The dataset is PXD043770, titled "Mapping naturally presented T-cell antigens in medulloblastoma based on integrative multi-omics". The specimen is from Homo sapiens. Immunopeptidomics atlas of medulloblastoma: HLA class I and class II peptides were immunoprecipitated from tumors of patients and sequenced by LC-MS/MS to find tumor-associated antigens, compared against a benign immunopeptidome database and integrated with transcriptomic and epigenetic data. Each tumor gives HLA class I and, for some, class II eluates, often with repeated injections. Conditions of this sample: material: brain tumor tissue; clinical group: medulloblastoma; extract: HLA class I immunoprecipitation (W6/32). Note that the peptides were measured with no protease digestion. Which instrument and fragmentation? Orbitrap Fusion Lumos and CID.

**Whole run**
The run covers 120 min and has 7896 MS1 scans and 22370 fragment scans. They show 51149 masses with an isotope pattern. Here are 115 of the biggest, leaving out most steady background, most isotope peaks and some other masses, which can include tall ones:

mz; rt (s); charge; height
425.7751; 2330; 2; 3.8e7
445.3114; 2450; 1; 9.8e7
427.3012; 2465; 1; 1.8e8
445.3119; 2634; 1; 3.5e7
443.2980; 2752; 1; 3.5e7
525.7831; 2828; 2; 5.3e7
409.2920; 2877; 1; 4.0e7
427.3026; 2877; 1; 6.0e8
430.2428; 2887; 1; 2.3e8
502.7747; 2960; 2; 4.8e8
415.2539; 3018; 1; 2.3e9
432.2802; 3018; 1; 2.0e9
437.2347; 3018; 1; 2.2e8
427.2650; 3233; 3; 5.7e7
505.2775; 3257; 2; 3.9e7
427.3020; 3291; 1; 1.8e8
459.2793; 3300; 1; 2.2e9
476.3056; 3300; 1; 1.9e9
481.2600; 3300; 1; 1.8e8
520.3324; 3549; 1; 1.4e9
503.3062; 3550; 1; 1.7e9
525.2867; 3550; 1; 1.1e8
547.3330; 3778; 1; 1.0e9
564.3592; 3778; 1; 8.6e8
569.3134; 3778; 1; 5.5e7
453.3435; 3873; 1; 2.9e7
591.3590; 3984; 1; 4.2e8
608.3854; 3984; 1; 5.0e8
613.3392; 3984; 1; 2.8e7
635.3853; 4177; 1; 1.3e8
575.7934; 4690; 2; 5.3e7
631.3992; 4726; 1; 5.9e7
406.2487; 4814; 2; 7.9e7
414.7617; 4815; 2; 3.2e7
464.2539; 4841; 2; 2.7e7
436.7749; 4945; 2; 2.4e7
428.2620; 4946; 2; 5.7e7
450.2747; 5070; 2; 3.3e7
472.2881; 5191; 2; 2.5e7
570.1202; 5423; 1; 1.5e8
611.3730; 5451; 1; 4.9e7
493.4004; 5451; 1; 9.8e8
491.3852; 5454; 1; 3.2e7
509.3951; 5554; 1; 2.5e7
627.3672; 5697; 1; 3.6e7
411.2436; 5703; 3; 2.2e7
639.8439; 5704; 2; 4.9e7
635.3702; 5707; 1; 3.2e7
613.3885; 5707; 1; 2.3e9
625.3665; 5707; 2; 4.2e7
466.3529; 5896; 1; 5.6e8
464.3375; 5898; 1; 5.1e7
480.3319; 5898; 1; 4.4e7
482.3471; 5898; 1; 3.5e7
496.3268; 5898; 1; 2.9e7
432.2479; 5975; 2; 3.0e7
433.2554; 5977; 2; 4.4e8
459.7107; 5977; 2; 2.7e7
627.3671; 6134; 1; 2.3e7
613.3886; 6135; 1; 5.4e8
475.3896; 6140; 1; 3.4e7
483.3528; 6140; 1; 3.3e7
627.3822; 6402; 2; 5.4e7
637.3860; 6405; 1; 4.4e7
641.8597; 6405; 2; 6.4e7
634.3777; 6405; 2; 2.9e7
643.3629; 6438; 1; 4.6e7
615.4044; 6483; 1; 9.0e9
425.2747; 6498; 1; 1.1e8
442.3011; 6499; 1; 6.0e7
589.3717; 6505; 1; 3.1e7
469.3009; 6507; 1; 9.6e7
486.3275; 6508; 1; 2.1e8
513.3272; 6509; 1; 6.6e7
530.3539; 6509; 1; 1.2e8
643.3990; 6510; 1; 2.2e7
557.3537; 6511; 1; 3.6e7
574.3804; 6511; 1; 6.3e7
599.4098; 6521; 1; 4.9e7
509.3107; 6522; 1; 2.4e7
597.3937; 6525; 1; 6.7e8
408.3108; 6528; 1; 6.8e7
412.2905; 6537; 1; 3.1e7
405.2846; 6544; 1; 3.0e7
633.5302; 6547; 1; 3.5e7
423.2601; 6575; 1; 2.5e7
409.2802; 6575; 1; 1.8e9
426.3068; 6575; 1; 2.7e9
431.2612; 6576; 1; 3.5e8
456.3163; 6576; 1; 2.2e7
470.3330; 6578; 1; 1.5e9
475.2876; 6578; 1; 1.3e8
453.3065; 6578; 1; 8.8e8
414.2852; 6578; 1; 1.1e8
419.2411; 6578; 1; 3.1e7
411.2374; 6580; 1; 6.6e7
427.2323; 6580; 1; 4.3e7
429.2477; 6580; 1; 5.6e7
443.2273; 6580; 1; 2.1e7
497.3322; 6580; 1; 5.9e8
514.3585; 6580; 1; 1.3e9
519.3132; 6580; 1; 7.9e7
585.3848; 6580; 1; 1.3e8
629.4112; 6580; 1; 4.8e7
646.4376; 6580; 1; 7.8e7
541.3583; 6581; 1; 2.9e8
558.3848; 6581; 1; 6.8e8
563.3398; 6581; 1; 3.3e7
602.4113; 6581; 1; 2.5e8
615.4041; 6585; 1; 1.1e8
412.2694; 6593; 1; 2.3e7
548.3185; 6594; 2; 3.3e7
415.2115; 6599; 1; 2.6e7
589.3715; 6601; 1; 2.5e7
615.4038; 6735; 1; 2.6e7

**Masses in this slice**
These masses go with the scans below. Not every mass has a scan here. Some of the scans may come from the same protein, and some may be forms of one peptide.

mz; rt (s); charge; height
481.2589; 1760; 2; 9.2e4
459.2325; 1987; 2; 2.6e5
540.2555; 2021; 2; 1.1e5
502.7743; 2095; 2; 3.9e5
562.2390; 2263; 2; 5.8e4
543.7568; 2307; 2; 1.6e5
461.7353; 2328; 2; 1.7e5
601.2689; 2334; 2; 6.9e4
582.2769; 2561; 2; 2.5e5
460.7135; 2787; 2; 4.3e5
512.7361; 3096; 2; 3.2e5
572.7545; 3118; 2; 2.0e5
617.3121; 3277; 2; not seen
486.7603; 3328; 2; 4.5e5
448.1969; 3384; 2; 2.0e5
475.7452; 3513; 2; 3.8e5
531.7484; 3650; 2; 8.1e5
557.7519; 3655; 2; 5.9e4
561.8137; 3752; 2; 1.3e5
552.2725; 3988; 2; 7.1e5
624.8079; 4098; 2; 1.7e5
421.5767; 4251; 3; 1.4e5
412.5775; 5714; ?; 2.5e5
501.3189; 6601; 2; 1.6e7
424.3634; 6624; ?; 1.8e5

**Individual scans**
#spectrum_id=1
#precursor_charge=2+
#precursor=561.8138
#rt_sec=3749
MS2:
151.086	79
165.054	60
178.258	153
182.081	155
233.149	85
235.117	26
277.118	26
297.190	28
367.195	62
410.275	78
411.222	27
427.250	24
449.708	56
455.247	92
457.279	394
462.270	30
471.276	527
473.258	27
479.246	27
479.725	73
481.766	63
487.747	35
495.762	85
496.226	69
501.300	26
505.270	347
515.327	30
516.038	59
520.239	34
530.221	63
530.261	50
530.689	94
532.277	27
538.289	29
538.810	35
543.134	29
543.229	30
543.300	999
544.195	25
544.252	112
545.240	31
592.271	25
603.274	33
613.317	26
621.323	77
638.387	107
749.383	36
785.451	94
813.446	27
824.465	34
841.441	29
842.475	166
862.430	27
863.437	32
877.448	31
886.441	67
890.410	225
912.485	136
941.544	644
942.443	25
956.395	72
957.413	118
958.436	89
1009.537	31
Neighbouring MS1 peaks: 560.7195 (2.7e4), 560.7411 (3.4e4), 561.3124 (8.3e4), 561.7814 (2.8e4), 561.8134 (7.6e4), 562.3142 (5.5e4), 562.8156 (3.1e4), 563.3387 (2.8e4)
Peak assignments: y1 = 182.081, y7 = 841.441, y8 = 912.485, y9 = 1009.537, y9++ = 505.270, b4 = 410.275, b6 = 638.387, b7 = 785.451, b8 = 842.475, b9 = 941.544, b9++ = 471.276, b8-H2O = 824.465, b9-H2O++ = 462.270, internal PAK = 297.190
What it could be:
#1 LPAKVEFGVY (99%)
From: Phosphoinositide 3-kinase adapter protein 1 (PIK3AP1, Q6ZUJ8)

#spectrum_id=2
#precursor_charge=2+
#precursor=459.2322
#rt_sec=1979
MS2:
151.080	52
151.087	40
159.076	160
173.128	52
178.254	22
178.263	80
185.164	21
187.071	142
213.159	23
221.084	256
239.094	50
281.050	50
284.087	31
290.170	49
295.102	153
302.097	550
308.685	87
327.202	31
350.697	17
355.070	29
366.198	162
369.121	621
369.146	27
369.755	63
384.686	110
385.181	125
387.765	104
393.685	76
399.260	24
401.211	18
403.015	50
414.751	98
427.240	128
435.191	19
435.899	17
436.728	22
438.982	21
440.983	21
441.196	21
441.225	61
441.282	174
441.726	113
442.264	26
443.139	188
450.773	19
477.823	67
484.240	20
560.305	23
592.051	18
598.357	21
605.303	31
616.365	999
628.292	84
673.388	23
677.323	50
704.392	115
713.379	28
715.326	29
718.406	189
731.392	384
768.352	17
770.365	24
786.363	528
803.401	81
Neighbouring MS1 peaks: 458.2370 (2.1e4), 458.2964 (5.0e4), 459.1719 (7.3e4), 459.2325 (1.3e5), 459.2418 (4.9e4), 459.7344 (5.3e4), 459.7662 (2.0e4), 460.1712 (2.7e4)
Peak assignments: y3 = 290.170, y6 = 616.365, y6++ = 308.685, y7 = 731.392, y7++ = 366.198, b2 = 187.071, b3 = 302.097, b6 = 628.292, b7 = 715.326, b8 = 786.363, b8++ = 393.685, y6-H2O = 598.357, y7-H2O = 713.379, b3-H2O = 284.087, b8-H2O = 768.352, a2 = 159.076, internal PTK = 327.202
What it could be:
#1 DADPTKSAL (99%)
From: Bromodomain adjacent to zinc finger domain protein 1A (BAZ1A, Q9NRL2)

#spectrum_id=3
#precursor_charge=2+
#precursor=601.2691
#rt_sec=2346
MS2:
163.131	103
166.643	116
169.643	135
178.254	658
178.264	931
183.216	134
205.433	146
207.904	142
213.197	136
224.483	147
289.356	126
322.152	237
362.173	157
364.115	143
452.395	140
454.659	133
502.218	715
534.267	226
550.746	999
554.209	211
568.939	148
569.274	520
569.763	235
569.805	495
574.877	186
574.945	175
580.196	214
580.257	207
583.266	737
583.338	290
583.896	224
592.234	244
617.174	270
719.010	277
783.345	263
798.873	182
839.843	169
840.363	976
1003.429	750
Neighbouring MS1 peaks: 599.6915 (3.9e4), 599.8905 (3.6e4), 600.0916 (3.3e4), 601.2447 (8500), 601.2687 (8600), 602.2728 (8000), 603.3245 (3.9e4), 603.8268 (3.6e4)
Peak assignments: y2 = 322.152, y6 = 783.345, y7 = 840.363, y8 = 1003.429, y8++ = 502.218, y9++ = 550.746, b3 = 362.173, y4-CH4SO = 534.267, y4-H2O = 580.257, prec-CH4SO++ = 569.274
What it could be:
#1 TPYGGQFERM[Oxidation] (99%)
From: Nucleolar RNA helicase 2 (DDX21, Q9NR30)

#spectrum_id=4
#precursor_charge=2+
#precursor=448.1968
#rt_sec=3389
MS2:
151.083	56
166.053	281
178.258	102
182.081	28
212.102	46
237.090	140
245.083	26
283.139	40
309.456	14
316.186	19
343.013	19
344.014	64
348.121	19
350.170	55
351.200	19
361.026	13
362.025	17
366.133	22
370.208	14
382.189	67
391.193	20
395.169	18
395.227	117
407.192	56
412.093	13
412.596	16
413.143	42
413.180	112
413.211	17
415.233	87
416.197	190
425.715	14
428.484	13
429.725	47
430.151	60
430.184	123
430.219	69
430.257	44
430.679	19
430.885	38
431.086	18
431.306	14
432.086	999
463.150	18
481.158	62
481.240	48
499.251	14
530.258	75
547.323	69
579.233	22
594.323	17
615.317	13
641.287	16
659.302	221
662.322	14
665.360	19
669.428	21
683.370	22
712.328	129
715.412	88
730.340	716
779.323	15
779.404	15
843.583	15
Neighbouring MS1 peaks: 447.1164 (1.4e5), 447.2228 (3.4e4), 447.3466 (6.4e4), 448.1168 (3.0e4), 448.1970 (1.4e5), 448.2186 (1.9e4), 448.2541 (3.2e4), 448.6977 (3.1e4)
Peak assignments: y1 = 166.053, y2 = 237.090, y3 = 366.133, y4 = 481.158, b4 = 415.233, b5 = 530.258, b6 = 659.302, b7 = 730.340, y3-H2O = 348.121, y4-H2O = 463.150, b6-H2O = 641.287, b7-H2O = 712.328, prec-CH4SO++ = 416.197
What it could be:
#1 FPGIDEAM[Oxidation] (99%)
From: ATPase GET3 (GET3, O43681)

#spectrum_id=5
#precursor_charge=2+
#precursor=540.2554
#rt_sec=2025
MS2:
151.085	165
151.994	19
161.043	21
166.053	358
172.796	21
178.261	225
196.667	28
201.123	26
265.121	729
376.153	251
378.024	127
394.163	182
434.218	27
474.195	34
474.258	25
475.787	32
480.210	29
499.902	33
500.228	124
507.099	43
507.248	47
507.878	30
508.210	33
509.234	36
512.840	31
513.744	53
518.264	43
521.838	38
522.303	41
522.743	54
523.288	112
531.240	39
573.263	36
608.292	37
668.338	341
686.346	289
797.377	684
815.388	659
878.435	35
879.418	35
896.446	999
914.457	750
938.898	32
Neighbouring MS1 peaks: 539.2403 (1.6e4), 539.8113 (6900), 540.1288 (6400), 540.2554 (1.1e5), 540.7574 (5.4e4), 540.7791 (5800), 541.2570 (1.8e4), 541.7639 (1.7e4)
Peak assignments: y1 = 166.053, y2 = 265.121, y3 = 394.163, y4 = 507.248, y5 = 608.292, y7 = 879.418, b5 = 573.263, b6 = 686.346, b7 = 815.388, b8 = 914.457, y2-CH4SO = 201.123, y3-H2O = 376.153, b6-H2O = 668.338, b7-H2O = 797.377, b8-H2O = 896.446
What it could be:
#1 EADRTLEVM[Oxidation] (99%)
From: Transcription factor NF-E2 45 kDa subunit (NFE2, Q16621)

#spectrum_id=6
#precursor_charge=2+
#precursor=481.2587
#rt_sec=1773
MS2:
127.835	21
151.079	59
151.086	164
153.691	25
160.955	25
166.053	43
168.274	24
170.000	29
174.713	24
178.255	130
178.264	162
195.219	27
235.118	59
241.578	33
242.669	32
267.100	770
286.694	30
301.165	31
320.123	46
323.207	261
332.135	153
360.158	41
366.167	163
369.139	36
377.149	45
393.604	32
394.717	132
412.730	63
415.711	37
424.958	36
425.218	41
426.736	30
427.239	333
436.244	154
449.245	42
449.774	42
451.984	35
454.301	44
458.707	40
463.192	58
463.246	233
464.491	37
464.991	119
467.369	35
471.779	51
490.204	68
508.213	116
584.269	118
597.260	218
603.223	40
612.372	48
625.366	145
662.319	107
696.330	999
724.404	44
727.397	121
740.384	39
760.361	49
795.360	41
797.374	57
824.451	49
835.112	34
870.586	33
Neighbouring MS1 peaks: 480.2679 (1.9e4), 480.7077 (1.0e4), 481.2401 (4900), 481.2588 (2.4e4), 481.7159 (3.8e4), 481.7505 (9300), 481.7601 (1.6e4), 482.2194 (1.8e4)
Peak assignments: y4 = 454.301, y6 = 612.372, y7 = 727.397, y8 = 824.451, y8++ = 412.730, b2 = 235.118, b5 = 508.213, b8++ = 415.711, b3-H2O = 332.135, b5-H2O = 490.204
What it could be:
#1 HPDGTPPKL (90%)
From: Pro-interleukin-16 (IL16, Q14005)
Probable co-eluting peptide: NADPQAVTM[Oxidation] [z=2] - y1 = 166.053, y2 = 267.100, y3 = 366.167, b6 = 597.260, y6 = 662.319, b7 = 696.330, b8 = 797.374

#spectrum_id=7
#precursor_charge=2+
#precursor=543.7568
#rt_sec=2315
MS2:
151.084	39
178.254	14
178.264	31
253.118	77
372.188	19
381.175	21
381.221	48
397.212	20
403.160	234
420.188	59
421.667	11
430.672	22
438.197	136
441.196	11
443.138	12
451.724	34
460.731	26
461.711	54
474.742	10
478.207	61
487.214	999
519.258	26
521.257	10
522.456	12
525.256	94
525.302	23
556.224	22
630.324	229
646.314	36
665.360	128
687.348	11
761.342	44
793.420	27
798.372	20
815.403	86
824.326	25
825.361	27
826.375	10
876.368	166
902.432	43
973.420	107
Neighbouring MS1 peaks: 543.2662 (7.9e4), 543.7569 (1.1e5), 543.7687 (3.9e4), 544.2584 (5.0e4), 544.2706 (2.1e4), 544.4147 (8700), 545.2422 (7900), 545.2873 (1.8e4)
Peak assignments: y5 = 646.314, y6 = 761.342, y6++ = 381.175, y7 = 876.368, y8 = 973.420, y8++ = 487.214, b4 = 441.196, b5 = 556.224, b8++ = 478.207, internal PDDD = 443.138
What it could be:
#1 IPDDDNERL (99%)
From: General transcription factor II-I (GTF2I, P78347)

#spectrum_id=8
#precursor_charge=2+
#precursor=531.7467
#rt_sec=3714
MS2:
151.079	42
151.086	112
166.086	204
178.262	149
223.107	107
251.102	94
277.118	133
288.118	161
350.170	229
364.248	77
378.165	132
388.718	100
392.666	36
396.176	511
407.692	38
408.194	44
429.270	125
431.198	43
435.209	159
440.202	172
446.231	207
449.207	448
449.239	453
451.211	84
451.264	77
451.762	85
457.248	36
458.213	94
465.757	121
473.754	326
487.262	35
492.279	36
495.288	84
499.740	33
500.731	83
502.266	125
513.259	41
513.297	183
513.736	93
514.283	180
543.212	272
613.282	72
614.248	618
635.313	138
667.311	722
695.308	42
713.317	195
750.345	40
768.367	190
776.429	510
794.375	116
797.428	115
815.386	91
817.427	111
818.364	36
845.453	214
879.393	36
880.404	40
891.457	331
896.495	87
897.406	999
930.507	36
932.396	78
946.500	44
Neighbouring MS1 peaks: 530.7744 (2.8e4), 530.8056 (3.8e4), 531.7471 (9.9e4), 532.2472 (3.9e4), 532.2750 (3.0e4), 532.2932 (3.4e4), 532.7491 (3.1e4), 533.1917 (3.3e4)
Peak assignments: y1 = 166.086, y3 = 396.176, y4 = 543.212, y5 = 614.248, y6 = 713.317, b2 = 251.102, b3 = 350.170, b4 = 449.239, b6 = 667.311, b8 = 897.406, y3-H2O = 378.165, y6-H2O = 695.308, y7-H2O = 794.375, b5-H2O = 502.266, b8-H2O = 879.393, a2 = 223.107, b8-H2O isotope = 880.404
What it could be:
#1 SYVVAM[Oxidation]ETF (95%)
From: DNA damage-binding protein 1 (DDB1, Q16531)
Probable co-eluting peptide: TADPLDYRL [z=2] - b3 = 288.118, y3 = 451.264, b6 = 613.282, y6 = 776.429, y7 = 891.457

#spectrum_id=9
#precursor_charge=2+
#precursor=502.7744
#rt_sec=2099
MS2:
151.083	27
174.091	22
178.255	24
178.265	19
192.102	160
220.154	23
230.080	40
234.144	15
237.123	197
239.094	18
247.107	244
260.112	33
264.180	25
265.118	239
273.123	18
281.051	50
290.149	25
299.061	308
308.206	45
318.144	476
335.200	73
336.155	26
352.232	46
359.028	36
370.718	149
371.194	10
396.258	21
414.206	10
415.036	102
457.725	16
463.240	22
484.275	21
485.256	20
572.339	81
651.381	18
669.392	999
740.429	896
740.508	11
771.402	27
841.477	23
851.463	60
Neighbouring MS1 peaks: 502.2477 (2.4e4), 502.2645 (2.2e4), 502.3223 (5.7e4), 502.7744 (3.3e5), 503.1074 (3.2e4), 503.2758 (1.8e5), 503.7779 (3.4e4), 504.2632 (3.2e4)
Peak assignments: y2 = 234.144, y5 = 572.339, y6 = 669.392, y6++ = 335.200, y7 = 740.429, y7++ = 370.718, y8 = 841.477, b2 = 265.118, b3 = 336.155, b7 = 771.402, y6-H2O = 651.381, b2-H2O = 247.107, b3-H2O = 318.144, a2 = 237.123
What it could be:
#1 YTAPPLQSK (99%)
From: MICOS complex subunit MIC27 (APOOL, Q6UXV4)

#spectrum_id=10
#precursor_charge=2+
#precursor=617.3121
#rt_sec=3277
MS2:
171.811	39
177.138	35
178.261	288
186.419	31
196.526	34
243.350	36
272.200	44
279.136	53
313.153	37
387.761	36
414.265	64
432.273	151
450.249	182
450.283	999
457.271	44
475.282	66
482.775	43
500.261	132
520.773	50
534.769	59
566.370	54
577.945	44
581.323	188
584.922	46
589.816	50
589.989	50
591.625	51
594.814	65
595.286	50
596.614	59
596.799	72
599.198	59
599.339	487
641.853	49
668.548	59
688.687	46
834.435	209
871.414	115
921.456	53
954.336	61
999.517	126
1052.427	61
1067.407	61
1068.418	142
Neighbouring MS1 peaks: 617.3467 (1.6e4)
Peak assignments: y2 = 313.153, y7 = 871.414, y8 = 999.517, y8++ = 500.261, b7 = 834.435, b8 = 921.456, b9++ = 534.769
What it could be:
#1 AYKDKDISFF (99%)
From: Zinc finger BED domain-containing protein 5 (ZBED5, Q49AG3)

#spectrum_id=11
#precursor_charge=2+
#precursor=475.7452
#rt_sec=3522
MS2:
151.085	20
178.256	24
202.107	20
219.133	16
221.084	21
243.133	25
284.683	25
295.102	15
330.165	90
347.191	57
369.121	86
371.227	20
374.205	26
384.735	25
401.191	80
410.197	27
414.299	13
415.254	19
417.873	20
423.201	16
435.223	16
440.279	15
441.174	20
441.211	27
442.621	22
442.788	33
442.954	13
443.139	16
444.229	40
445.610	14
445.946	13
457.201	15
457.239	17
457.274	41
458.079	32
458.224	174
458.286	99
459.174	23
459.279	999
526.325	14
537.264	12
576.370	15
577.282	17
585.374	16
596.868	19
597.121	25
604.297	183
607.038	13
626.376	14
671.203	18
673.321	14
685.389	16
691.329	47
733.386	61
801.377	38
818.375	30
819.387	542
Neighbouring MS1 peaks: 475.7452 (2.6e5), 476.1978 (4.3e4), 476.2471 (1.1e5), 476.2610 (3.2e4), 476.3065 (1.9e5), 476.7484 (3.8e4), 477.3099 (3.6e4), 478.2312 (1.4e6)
Peak assignments: y3 = 347.191, y5 = 577.282, b3 = 374.205, b5 = 604.297, b6 = 691.329, b7 = 819.387, y2-NH3 = 243.133, y3-NH3 = 330.165, y4-H2O = 458.224, b4-H2O = 457.239, b6-H2O = 673.321, b7-H2O = 801.377
What it could be:
#1 YPLTESQL (98%)
From: Transcription factor NF-E2 45 kDa subunit (NFE2, Q16621)

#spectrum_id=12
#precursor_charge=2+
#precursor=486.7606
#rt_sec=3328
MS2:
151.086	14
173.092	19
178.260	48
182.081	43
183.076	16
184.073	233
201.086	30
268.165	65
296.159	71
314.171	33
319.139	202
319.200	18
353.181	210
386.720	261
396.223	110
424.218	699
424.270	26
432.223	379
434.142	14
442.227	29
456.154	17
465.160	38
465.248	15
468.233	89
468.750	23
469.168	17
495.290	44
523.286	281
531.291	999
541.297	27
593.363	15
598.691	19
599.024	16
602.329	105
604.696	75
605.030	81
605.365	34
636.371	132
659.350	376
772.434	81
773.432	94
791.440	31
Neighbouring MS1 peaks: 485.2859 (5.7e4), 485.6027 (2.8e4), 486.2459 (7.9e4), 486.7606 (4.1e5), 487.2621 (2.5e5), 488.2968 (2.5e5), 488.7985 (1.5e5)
Peak assignments: y1 = 182.081, y2 = 319.139, y3 = 432.223, y4 = 531.291, y5 = 602.329, y6 = 659.350, y7 = 772.434, y7++ = 386.720, b2 = 201.086, b3 = 314.171, b5 = 442.227, b6 = 541.297, b8 = 791.440, b8++ = 396.223, b2-H2O = 183.076, b3-H2O = 296.159, b4-H2O = 353.181, b5-H2O = 424.218, b6-H2O = 523.286, b7-H2O = 636.371, b8-H2O = 773.432, a2 = 173.092
What it could be:
#1 EAIGAVIHY (99%)
From: Neurochondrin (NCDN, Q9UBB6)

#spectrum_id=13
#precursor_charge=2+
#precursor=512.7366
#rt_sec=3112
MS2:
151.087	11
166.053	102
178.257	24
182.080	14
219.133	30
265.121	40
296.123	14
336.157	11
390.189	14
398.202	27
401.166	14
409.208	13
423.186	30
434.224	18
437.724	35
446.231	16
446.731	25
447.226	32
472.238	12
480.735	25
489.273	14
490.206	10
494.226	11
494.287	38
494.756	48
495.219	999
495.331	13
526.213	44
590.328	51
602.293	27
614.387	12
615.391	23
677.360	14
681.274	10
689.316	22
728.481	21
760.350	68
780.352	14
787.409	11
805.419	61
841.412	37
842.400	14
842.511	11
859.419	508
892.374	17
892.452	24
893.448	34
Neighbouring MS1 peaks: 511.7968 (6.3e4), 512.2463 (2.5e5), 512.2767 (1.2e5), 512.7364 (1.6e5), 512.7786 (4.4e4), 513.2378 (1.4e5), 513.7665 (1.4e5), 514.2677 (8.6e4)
Peak assignments: y1 = 166.053, y2 = 265.121, y3 = 336.157, y6 = 681.274, b6 = 689.316, b7 = 760.350, b8 = 859.419, b8-H2O = 841.412, prec-CH4SO++ = 480.735
What it could be:
#1 FPVESEAVM[Oxidation] (99%)
From: Steroid receptor RNA activator 1 (SRA1, Q9HD15)
Probable co-eluting peptide: LPHLESQSL [z=2] - y2 = 219.133, y4 = 434.224, b5 = 590.328, b6 = 677.360, b7 = 805.419, b8 = 892.452

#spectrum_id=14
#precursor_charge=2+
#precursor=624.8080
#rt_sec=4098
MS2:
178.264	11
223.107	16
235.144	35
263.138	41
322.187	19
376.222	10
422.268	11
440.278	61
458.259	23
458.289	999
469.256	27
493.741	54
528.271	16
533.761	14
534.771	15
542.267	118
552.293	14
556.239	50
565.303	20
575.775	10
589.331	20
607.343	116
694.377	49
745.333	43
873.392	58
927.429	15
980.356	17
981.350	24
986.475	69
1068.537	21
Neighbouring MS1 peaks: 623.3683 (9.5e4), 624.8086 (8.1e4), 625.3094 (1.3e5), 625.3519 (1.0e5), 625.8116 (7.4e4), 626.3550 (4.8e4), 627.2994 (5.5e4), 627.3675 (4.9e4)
Peak assignments: y2 = 322.187, y3 = 469.256, y5 = 745.333, y6 = 873.392, y7 = 986.475, y7++ = 493.741, b2 = 263.138, b3 = 376.222, b7 = 927.429, b8++ = 542.267, y4-CH4SO = 552.293, a2 = 235.144
What it could be:
#1 VYIQEM[Oxidation]FRF (99%)
From: Gamma-secretase subunit APH-1B (APH1B, Q8WW43)

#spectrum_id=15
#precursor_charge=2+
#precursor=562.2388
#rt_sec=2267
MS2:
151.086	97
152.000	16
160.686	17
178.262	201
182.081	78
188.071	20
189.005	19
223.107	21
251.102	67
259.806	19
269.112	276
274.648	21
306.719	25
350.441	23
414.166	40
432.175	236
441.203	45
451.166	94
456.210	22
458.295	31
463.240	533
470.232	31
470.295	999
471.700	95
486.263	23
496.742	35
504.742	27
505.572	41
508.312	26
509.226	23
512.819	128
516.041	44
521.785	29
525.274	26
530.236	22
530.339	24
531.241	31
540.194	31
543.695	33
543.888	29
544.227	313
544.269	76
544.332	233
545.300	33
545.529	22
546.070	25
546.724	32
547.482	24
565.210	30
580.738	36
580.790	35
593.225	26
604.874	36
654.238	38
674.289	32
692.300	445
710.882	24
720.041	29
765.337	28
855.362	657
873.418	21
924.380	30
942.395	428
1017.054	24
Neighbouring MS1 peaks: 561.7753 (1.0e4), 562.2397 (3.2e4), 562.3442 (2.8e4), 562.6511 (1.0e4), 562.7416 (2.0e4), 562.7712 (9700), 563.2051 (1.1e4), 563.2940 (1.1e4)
Peak assignments: y1 = 182.081, y2 = 269.112, y3 = 432.175, y4 = 531.241, b5 = 593.225, b6 = 692.300, b7 = 855.362, b8 = 942.395, b8++ = 471.700, y2-H2O = 251.102, y3-H2O = 414.166, b6-H2O = 674.289, b8-H2O = 924.380
What it could be:
#1 HPENDVYSY (99%)
From: Hemogen (HEMGN, Q9BXL5)

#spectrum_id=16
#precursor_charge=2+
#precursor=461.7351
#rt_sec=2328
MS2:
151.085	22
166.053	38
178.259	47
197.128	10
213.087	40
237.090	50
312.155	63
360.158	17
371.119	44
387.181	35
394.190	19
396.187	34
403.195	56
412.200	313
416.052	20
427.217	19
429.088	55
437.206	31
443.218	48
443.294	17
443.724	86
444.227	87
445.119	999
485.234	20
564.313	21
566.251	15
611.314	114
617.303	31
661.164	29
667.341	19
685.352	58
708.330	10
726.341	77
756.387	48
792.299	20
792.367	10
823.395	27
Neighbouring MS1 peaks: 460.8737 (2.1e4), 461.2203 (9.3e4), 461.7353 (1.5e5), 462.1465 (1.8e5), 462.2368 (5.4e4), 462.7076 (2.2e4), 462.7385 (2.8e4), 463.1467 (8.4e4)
Peak assignments: y6 = 611.314, y7 = 726.341, y8 = 823.395, y8++ = 412.200, b2 = 197.128, b3 = 312.155, b6 = 617.303, b8++ = 396.187, y7-H2O = 708.330, y8-H2O++ = 403.195, b8-H2O++ = 387.181
What it could be:
#1 VPDPAHSSL (99%)
From: Granulocyte colony-stimulating factor receptor (CSF3R, Q99062)

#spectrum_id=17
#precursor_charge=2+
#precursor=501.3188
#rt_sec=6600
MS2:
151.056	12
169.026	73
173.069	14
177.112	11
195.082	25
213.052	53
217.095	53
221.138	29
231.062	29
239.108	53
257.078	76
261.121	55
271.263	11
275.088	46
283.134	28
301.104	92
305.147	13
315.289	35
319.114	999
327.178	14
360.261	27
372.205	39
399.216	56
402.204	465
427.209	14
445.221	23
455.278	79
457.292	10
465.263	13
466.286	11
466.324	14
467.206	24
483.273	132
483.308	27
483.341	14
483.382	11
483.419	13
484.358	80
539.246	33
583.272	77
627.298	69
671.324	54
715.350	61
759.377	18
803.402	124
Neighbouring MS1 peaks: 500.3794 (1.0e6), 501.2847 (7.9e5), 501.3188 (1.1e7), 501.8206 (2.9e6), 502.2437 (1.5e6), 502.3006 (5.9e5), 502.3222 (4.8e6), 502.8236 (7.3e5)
Peak assignments: no assignments
What it could be: unidentified

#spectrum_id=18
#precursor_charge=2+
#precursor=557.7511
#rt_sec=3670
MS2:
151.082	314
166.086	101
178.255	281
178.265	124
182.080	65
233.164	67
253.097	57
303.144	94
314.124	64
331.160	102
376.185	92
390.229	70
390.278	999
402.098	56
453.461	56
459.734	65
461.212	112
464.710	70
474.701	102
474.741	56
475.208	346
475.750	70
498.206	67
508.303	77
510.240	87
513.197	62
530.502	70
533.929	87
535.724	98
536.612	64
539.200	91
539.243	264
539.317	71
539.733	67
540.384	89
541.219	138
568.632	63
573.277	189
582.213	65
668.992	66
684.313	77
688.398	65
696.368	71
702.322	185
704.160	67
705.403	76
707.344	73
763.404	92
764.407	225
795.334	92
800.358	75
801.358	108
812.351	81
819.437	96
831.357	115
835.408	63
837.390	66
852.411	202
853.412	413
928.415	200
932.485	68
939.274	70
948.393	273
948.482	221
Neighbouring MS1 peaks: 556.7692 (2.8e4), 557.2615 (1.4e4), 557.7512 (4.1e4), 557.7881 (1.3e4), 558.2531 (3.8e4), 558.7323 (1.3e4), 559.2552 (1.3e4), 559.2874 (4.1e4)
Peak assignments: y1 = 166.086, y2 = 303.144, y5 = 573.277, y6 = 702.322, y7 = 831.357, y8 = 928.415, y8++ = 464.710, b7 = 812.351, b8++ = 475.208, y6-H2O = 684.313, b7-NH3 = 795.334
What it could be:
#1 WPEEGNVHF (99%)
From: Dynein axonemal assembly factor 9 (DNAAF9, Q5TEA3)

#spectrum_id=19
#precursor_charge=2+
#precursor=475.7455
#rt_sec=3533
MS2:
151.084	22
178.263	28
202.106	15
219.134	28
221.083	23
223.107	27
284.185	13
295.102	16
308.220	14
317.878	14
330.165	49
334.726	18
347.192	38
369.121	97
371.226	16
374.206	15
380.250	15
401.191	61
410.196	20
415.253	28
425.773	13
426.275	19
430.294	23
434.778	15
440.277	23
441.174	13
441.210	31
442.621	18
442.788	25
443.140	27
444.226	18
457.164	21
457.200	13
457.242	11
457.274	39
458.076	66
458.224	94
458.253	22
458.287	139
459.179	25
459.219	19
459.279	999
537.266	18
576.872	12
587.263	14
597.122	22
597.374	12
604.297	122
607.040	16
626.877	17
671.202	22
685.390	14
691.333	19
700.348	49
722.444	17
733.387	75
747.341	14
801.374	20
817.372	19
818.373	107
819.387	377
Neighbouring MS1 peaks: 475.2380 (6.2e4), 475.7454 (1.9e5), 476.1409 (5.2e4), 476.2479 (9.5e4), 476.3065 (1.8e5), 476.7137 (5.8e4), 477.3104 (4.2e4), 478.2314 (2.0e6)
Same precursor as scan 11 and at about the same time. Recurring here: scan 11's b3, b5, b6, b7 and y3.
Peak assignments: y3 = 347.192, b3 = 374.206, b5 = 604.297, b6 = 691.333, b7 = 819.387, y3-NH3 = 330.165, y4-H2O = 458.224, b4-H2O = 457.242, b7-H2O = 801.374
What it could be:
#1 YPLTESQL (90%)
From: Transcription factor NF-E2 45 kDa subunit (NFE2, Q16621)

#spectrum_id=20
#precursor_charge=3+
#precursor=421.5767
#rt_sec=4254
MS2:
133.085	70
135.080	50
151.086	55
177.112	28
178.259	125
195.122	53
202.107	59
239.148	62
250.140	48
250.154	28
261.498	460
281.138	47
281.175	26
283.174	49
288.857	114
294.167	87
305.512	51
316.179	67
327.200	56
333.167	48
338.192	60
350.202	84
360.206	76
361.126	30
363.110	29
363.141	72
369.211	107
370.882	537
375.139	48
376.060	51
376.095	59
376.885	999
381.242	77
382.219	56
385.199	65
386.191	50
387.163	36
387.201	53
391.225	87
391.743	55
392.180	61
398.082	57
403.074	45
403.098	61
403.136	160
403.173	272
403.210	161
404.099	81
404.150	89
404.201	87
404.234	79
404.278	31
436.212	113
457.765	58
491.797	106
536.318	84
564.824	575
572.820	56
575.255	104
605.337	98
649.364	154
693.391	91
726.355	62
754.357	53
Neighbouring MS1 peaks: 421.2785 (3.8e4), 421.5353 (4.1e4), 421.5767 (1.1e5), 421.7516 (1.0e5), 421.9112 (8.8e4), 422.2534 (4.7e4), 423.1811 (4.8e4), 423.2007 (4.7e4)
Peak assignments: no assignments
What it could be: unassigned

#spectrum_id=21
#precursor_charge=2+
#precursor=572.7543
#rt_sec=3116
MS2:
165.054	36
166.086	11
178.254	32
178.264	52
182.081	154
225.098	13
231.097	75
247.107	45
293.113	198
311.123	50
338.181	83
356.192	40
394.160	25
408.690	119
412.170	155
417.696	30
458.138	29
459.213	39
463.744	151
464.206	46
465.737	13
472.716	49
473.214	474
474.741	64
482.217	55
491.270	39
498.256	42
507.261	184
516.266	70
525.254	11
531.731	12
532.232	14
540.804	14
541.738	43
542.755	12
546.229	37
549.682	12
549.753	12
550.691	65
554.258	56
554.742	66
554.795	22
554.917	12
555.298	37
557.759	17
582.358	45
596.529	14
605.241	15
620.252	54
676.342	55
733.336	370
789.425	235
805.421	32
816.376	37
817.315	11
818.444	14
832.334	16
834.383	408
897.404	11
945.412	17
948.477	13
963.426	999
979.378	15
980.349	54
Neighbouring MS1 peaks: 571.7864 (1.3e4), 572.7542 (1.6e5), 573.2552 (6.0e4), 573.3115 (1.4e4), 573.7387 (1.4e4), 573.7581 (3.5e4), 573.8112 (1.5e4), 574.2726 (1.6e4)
Peak assignments: no assignments
What it could be: none found

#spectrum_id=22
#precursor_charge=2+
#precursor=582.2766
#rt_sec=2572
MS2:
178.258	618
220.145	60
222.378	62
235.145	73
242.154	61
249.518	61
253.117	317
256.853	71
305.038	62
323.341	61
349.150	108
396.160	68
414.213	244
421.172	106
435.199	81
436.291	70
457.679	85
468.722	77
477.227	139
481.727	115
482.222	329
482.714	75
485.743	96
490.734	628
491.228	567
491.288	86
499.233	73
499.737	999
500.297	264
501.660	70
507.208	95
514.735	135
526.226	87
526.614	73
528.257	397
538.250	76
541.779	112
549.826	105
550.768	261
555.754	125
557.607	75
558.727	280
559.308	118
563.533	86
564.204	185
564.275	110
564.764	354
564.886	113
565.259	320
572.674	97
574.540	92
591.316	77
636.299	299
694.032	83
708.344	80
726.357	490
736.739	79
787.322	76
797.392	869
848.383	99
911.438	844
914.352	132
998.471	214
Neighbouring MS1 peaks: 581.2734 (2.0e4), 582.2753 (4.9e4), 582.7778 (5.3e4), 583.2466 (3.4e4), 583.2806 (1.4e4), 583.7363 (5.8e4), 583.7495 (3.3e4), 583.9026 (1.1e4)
Peak assignments: y2 = 253.117, y6 = 636.299, b3 = 414.213, b4 = 528.257, b6 = 726.357, b7 = 797.392, b8 = 911.438, b9 = 998.471, b9++ = 499.737, y3-H2O = 349.150, y4-NH3 = 421.172, y8-H2O++ = 435.199, b6-H2O = 708.344, b9-H2O++ = 490.734, b9-NH3++ = 491.228
What it could be:
#1 IYHNPTANSF (99%)
From: Vasodilator-stimulated phosphoprotein (VASP, P50552)

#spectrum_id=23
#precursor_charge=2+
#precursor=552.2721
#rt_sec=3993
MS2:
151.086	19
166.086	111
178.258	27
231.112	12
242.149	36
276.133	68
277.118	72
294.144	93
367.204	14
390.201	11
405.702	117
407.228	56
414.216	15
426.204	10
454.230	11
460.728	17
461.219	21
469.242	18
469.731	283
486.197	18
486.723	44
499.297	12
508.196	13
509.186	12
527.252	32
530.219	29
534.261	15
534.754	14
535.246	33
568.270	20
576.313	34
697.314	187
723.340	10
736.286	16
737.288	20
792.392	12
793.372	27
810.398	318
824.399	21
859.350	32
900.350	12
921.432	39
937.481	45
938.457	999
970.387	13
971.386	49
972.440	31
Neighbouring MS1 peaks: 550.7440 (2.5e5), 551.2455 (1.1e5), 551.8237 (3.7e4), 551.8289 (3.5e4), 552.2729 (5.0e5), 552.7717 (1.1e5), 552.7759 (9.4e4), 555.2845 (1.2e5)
Peak assignments: y1 = 166.086, y2 = 294.144, y3 = 407.228, b4 = 454.230, b5 = 568.270, b6 = 697.314, b7 = 810.398, b8 = 938.457, y2-H2O = 276.133, y2-NH3 = 277.118, y3-NH3 = 390.201, y8-H2O = 972.440, b7-H2O = 792.392, b7-NH3 = 793.372, b8-NH3 = 921.432, internal LQ = 242.149
What it could be:
#1 IPNENELQF (99%)
From: AP-2 complex subunit beta (AP2B1, P63010)

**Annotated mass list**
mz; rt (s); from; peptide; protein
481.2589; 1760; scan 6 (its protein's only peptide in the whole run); HPDGTPPKL; IL16 (rests on one peptide)
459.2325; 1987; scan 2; DADPTKSAL; BAZ1A
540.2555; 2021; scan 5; EADRTLEVM[Oxidation]; NFE2
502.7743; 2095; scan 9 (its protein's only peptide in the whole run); YTAPPLQSK; APOOL (rests on one peptide)
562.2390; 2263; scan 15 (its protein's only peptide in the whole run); HPENDVYSY; HEMGN (rests on one peptide)
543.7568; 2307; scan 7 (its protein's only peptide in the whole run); IPDDDNERL; GTF2I (rests on one peptide)
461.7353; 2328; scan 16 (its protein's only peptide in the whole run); VPDPAHSSL; CSF3R (rests on one peptide)
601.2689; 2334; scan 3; TPYGGQFERM[Oxidation]; DDX21
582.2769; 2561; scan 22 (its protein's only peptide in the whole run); IYHNPTANSF; VASP (rests on one peptide)
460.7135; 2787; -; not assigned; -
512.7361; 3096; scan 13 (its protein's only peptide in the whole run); FPVESEAVM[Oxidation]; SRA1 (rests on one peptide)
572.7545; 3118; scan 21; not assigned; -
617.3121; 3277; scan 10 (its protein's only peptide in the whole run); AYKDKDISFF; ZBED5 (rests on one peptide)
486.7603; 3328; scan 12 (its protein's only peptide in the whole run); EAIGAVIHY; NCDN (rests on one peptide)
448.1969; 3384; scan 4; FPGIDEAM[Oxidation]; GET3
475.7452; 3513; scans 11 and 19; YPLTESQL; NFE2
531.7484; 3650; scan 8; SYVVAM[Oxidation]ETF; DDB1
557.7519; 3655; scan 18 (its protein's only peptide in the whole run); WPEEGNVHF; DNAAF9 (rests on one peptide)
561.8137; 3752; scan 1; LPAKVEFGVY; PIK3AP1
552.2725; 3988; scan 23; IPNENELQF; AP2B1
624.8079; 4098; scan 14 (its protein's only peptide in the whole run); VYIQEM[Oxidation]FRF; APH1B (rests on one peptide)
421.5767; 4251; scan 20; not assigned; -
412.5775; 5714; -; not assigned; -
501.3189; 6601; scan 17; likely a PEG-type polymer or detergent, in a series with steps of C2H4O; -
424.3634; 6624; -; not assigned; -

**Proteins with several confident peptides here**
- Scans 5, 11 and 19: 2 peptides of Transcription factor NF-E2 45 kDa subunit (NFE2, Q16621). These scans cover residues 257-264 and 314-322 of its 373 residues.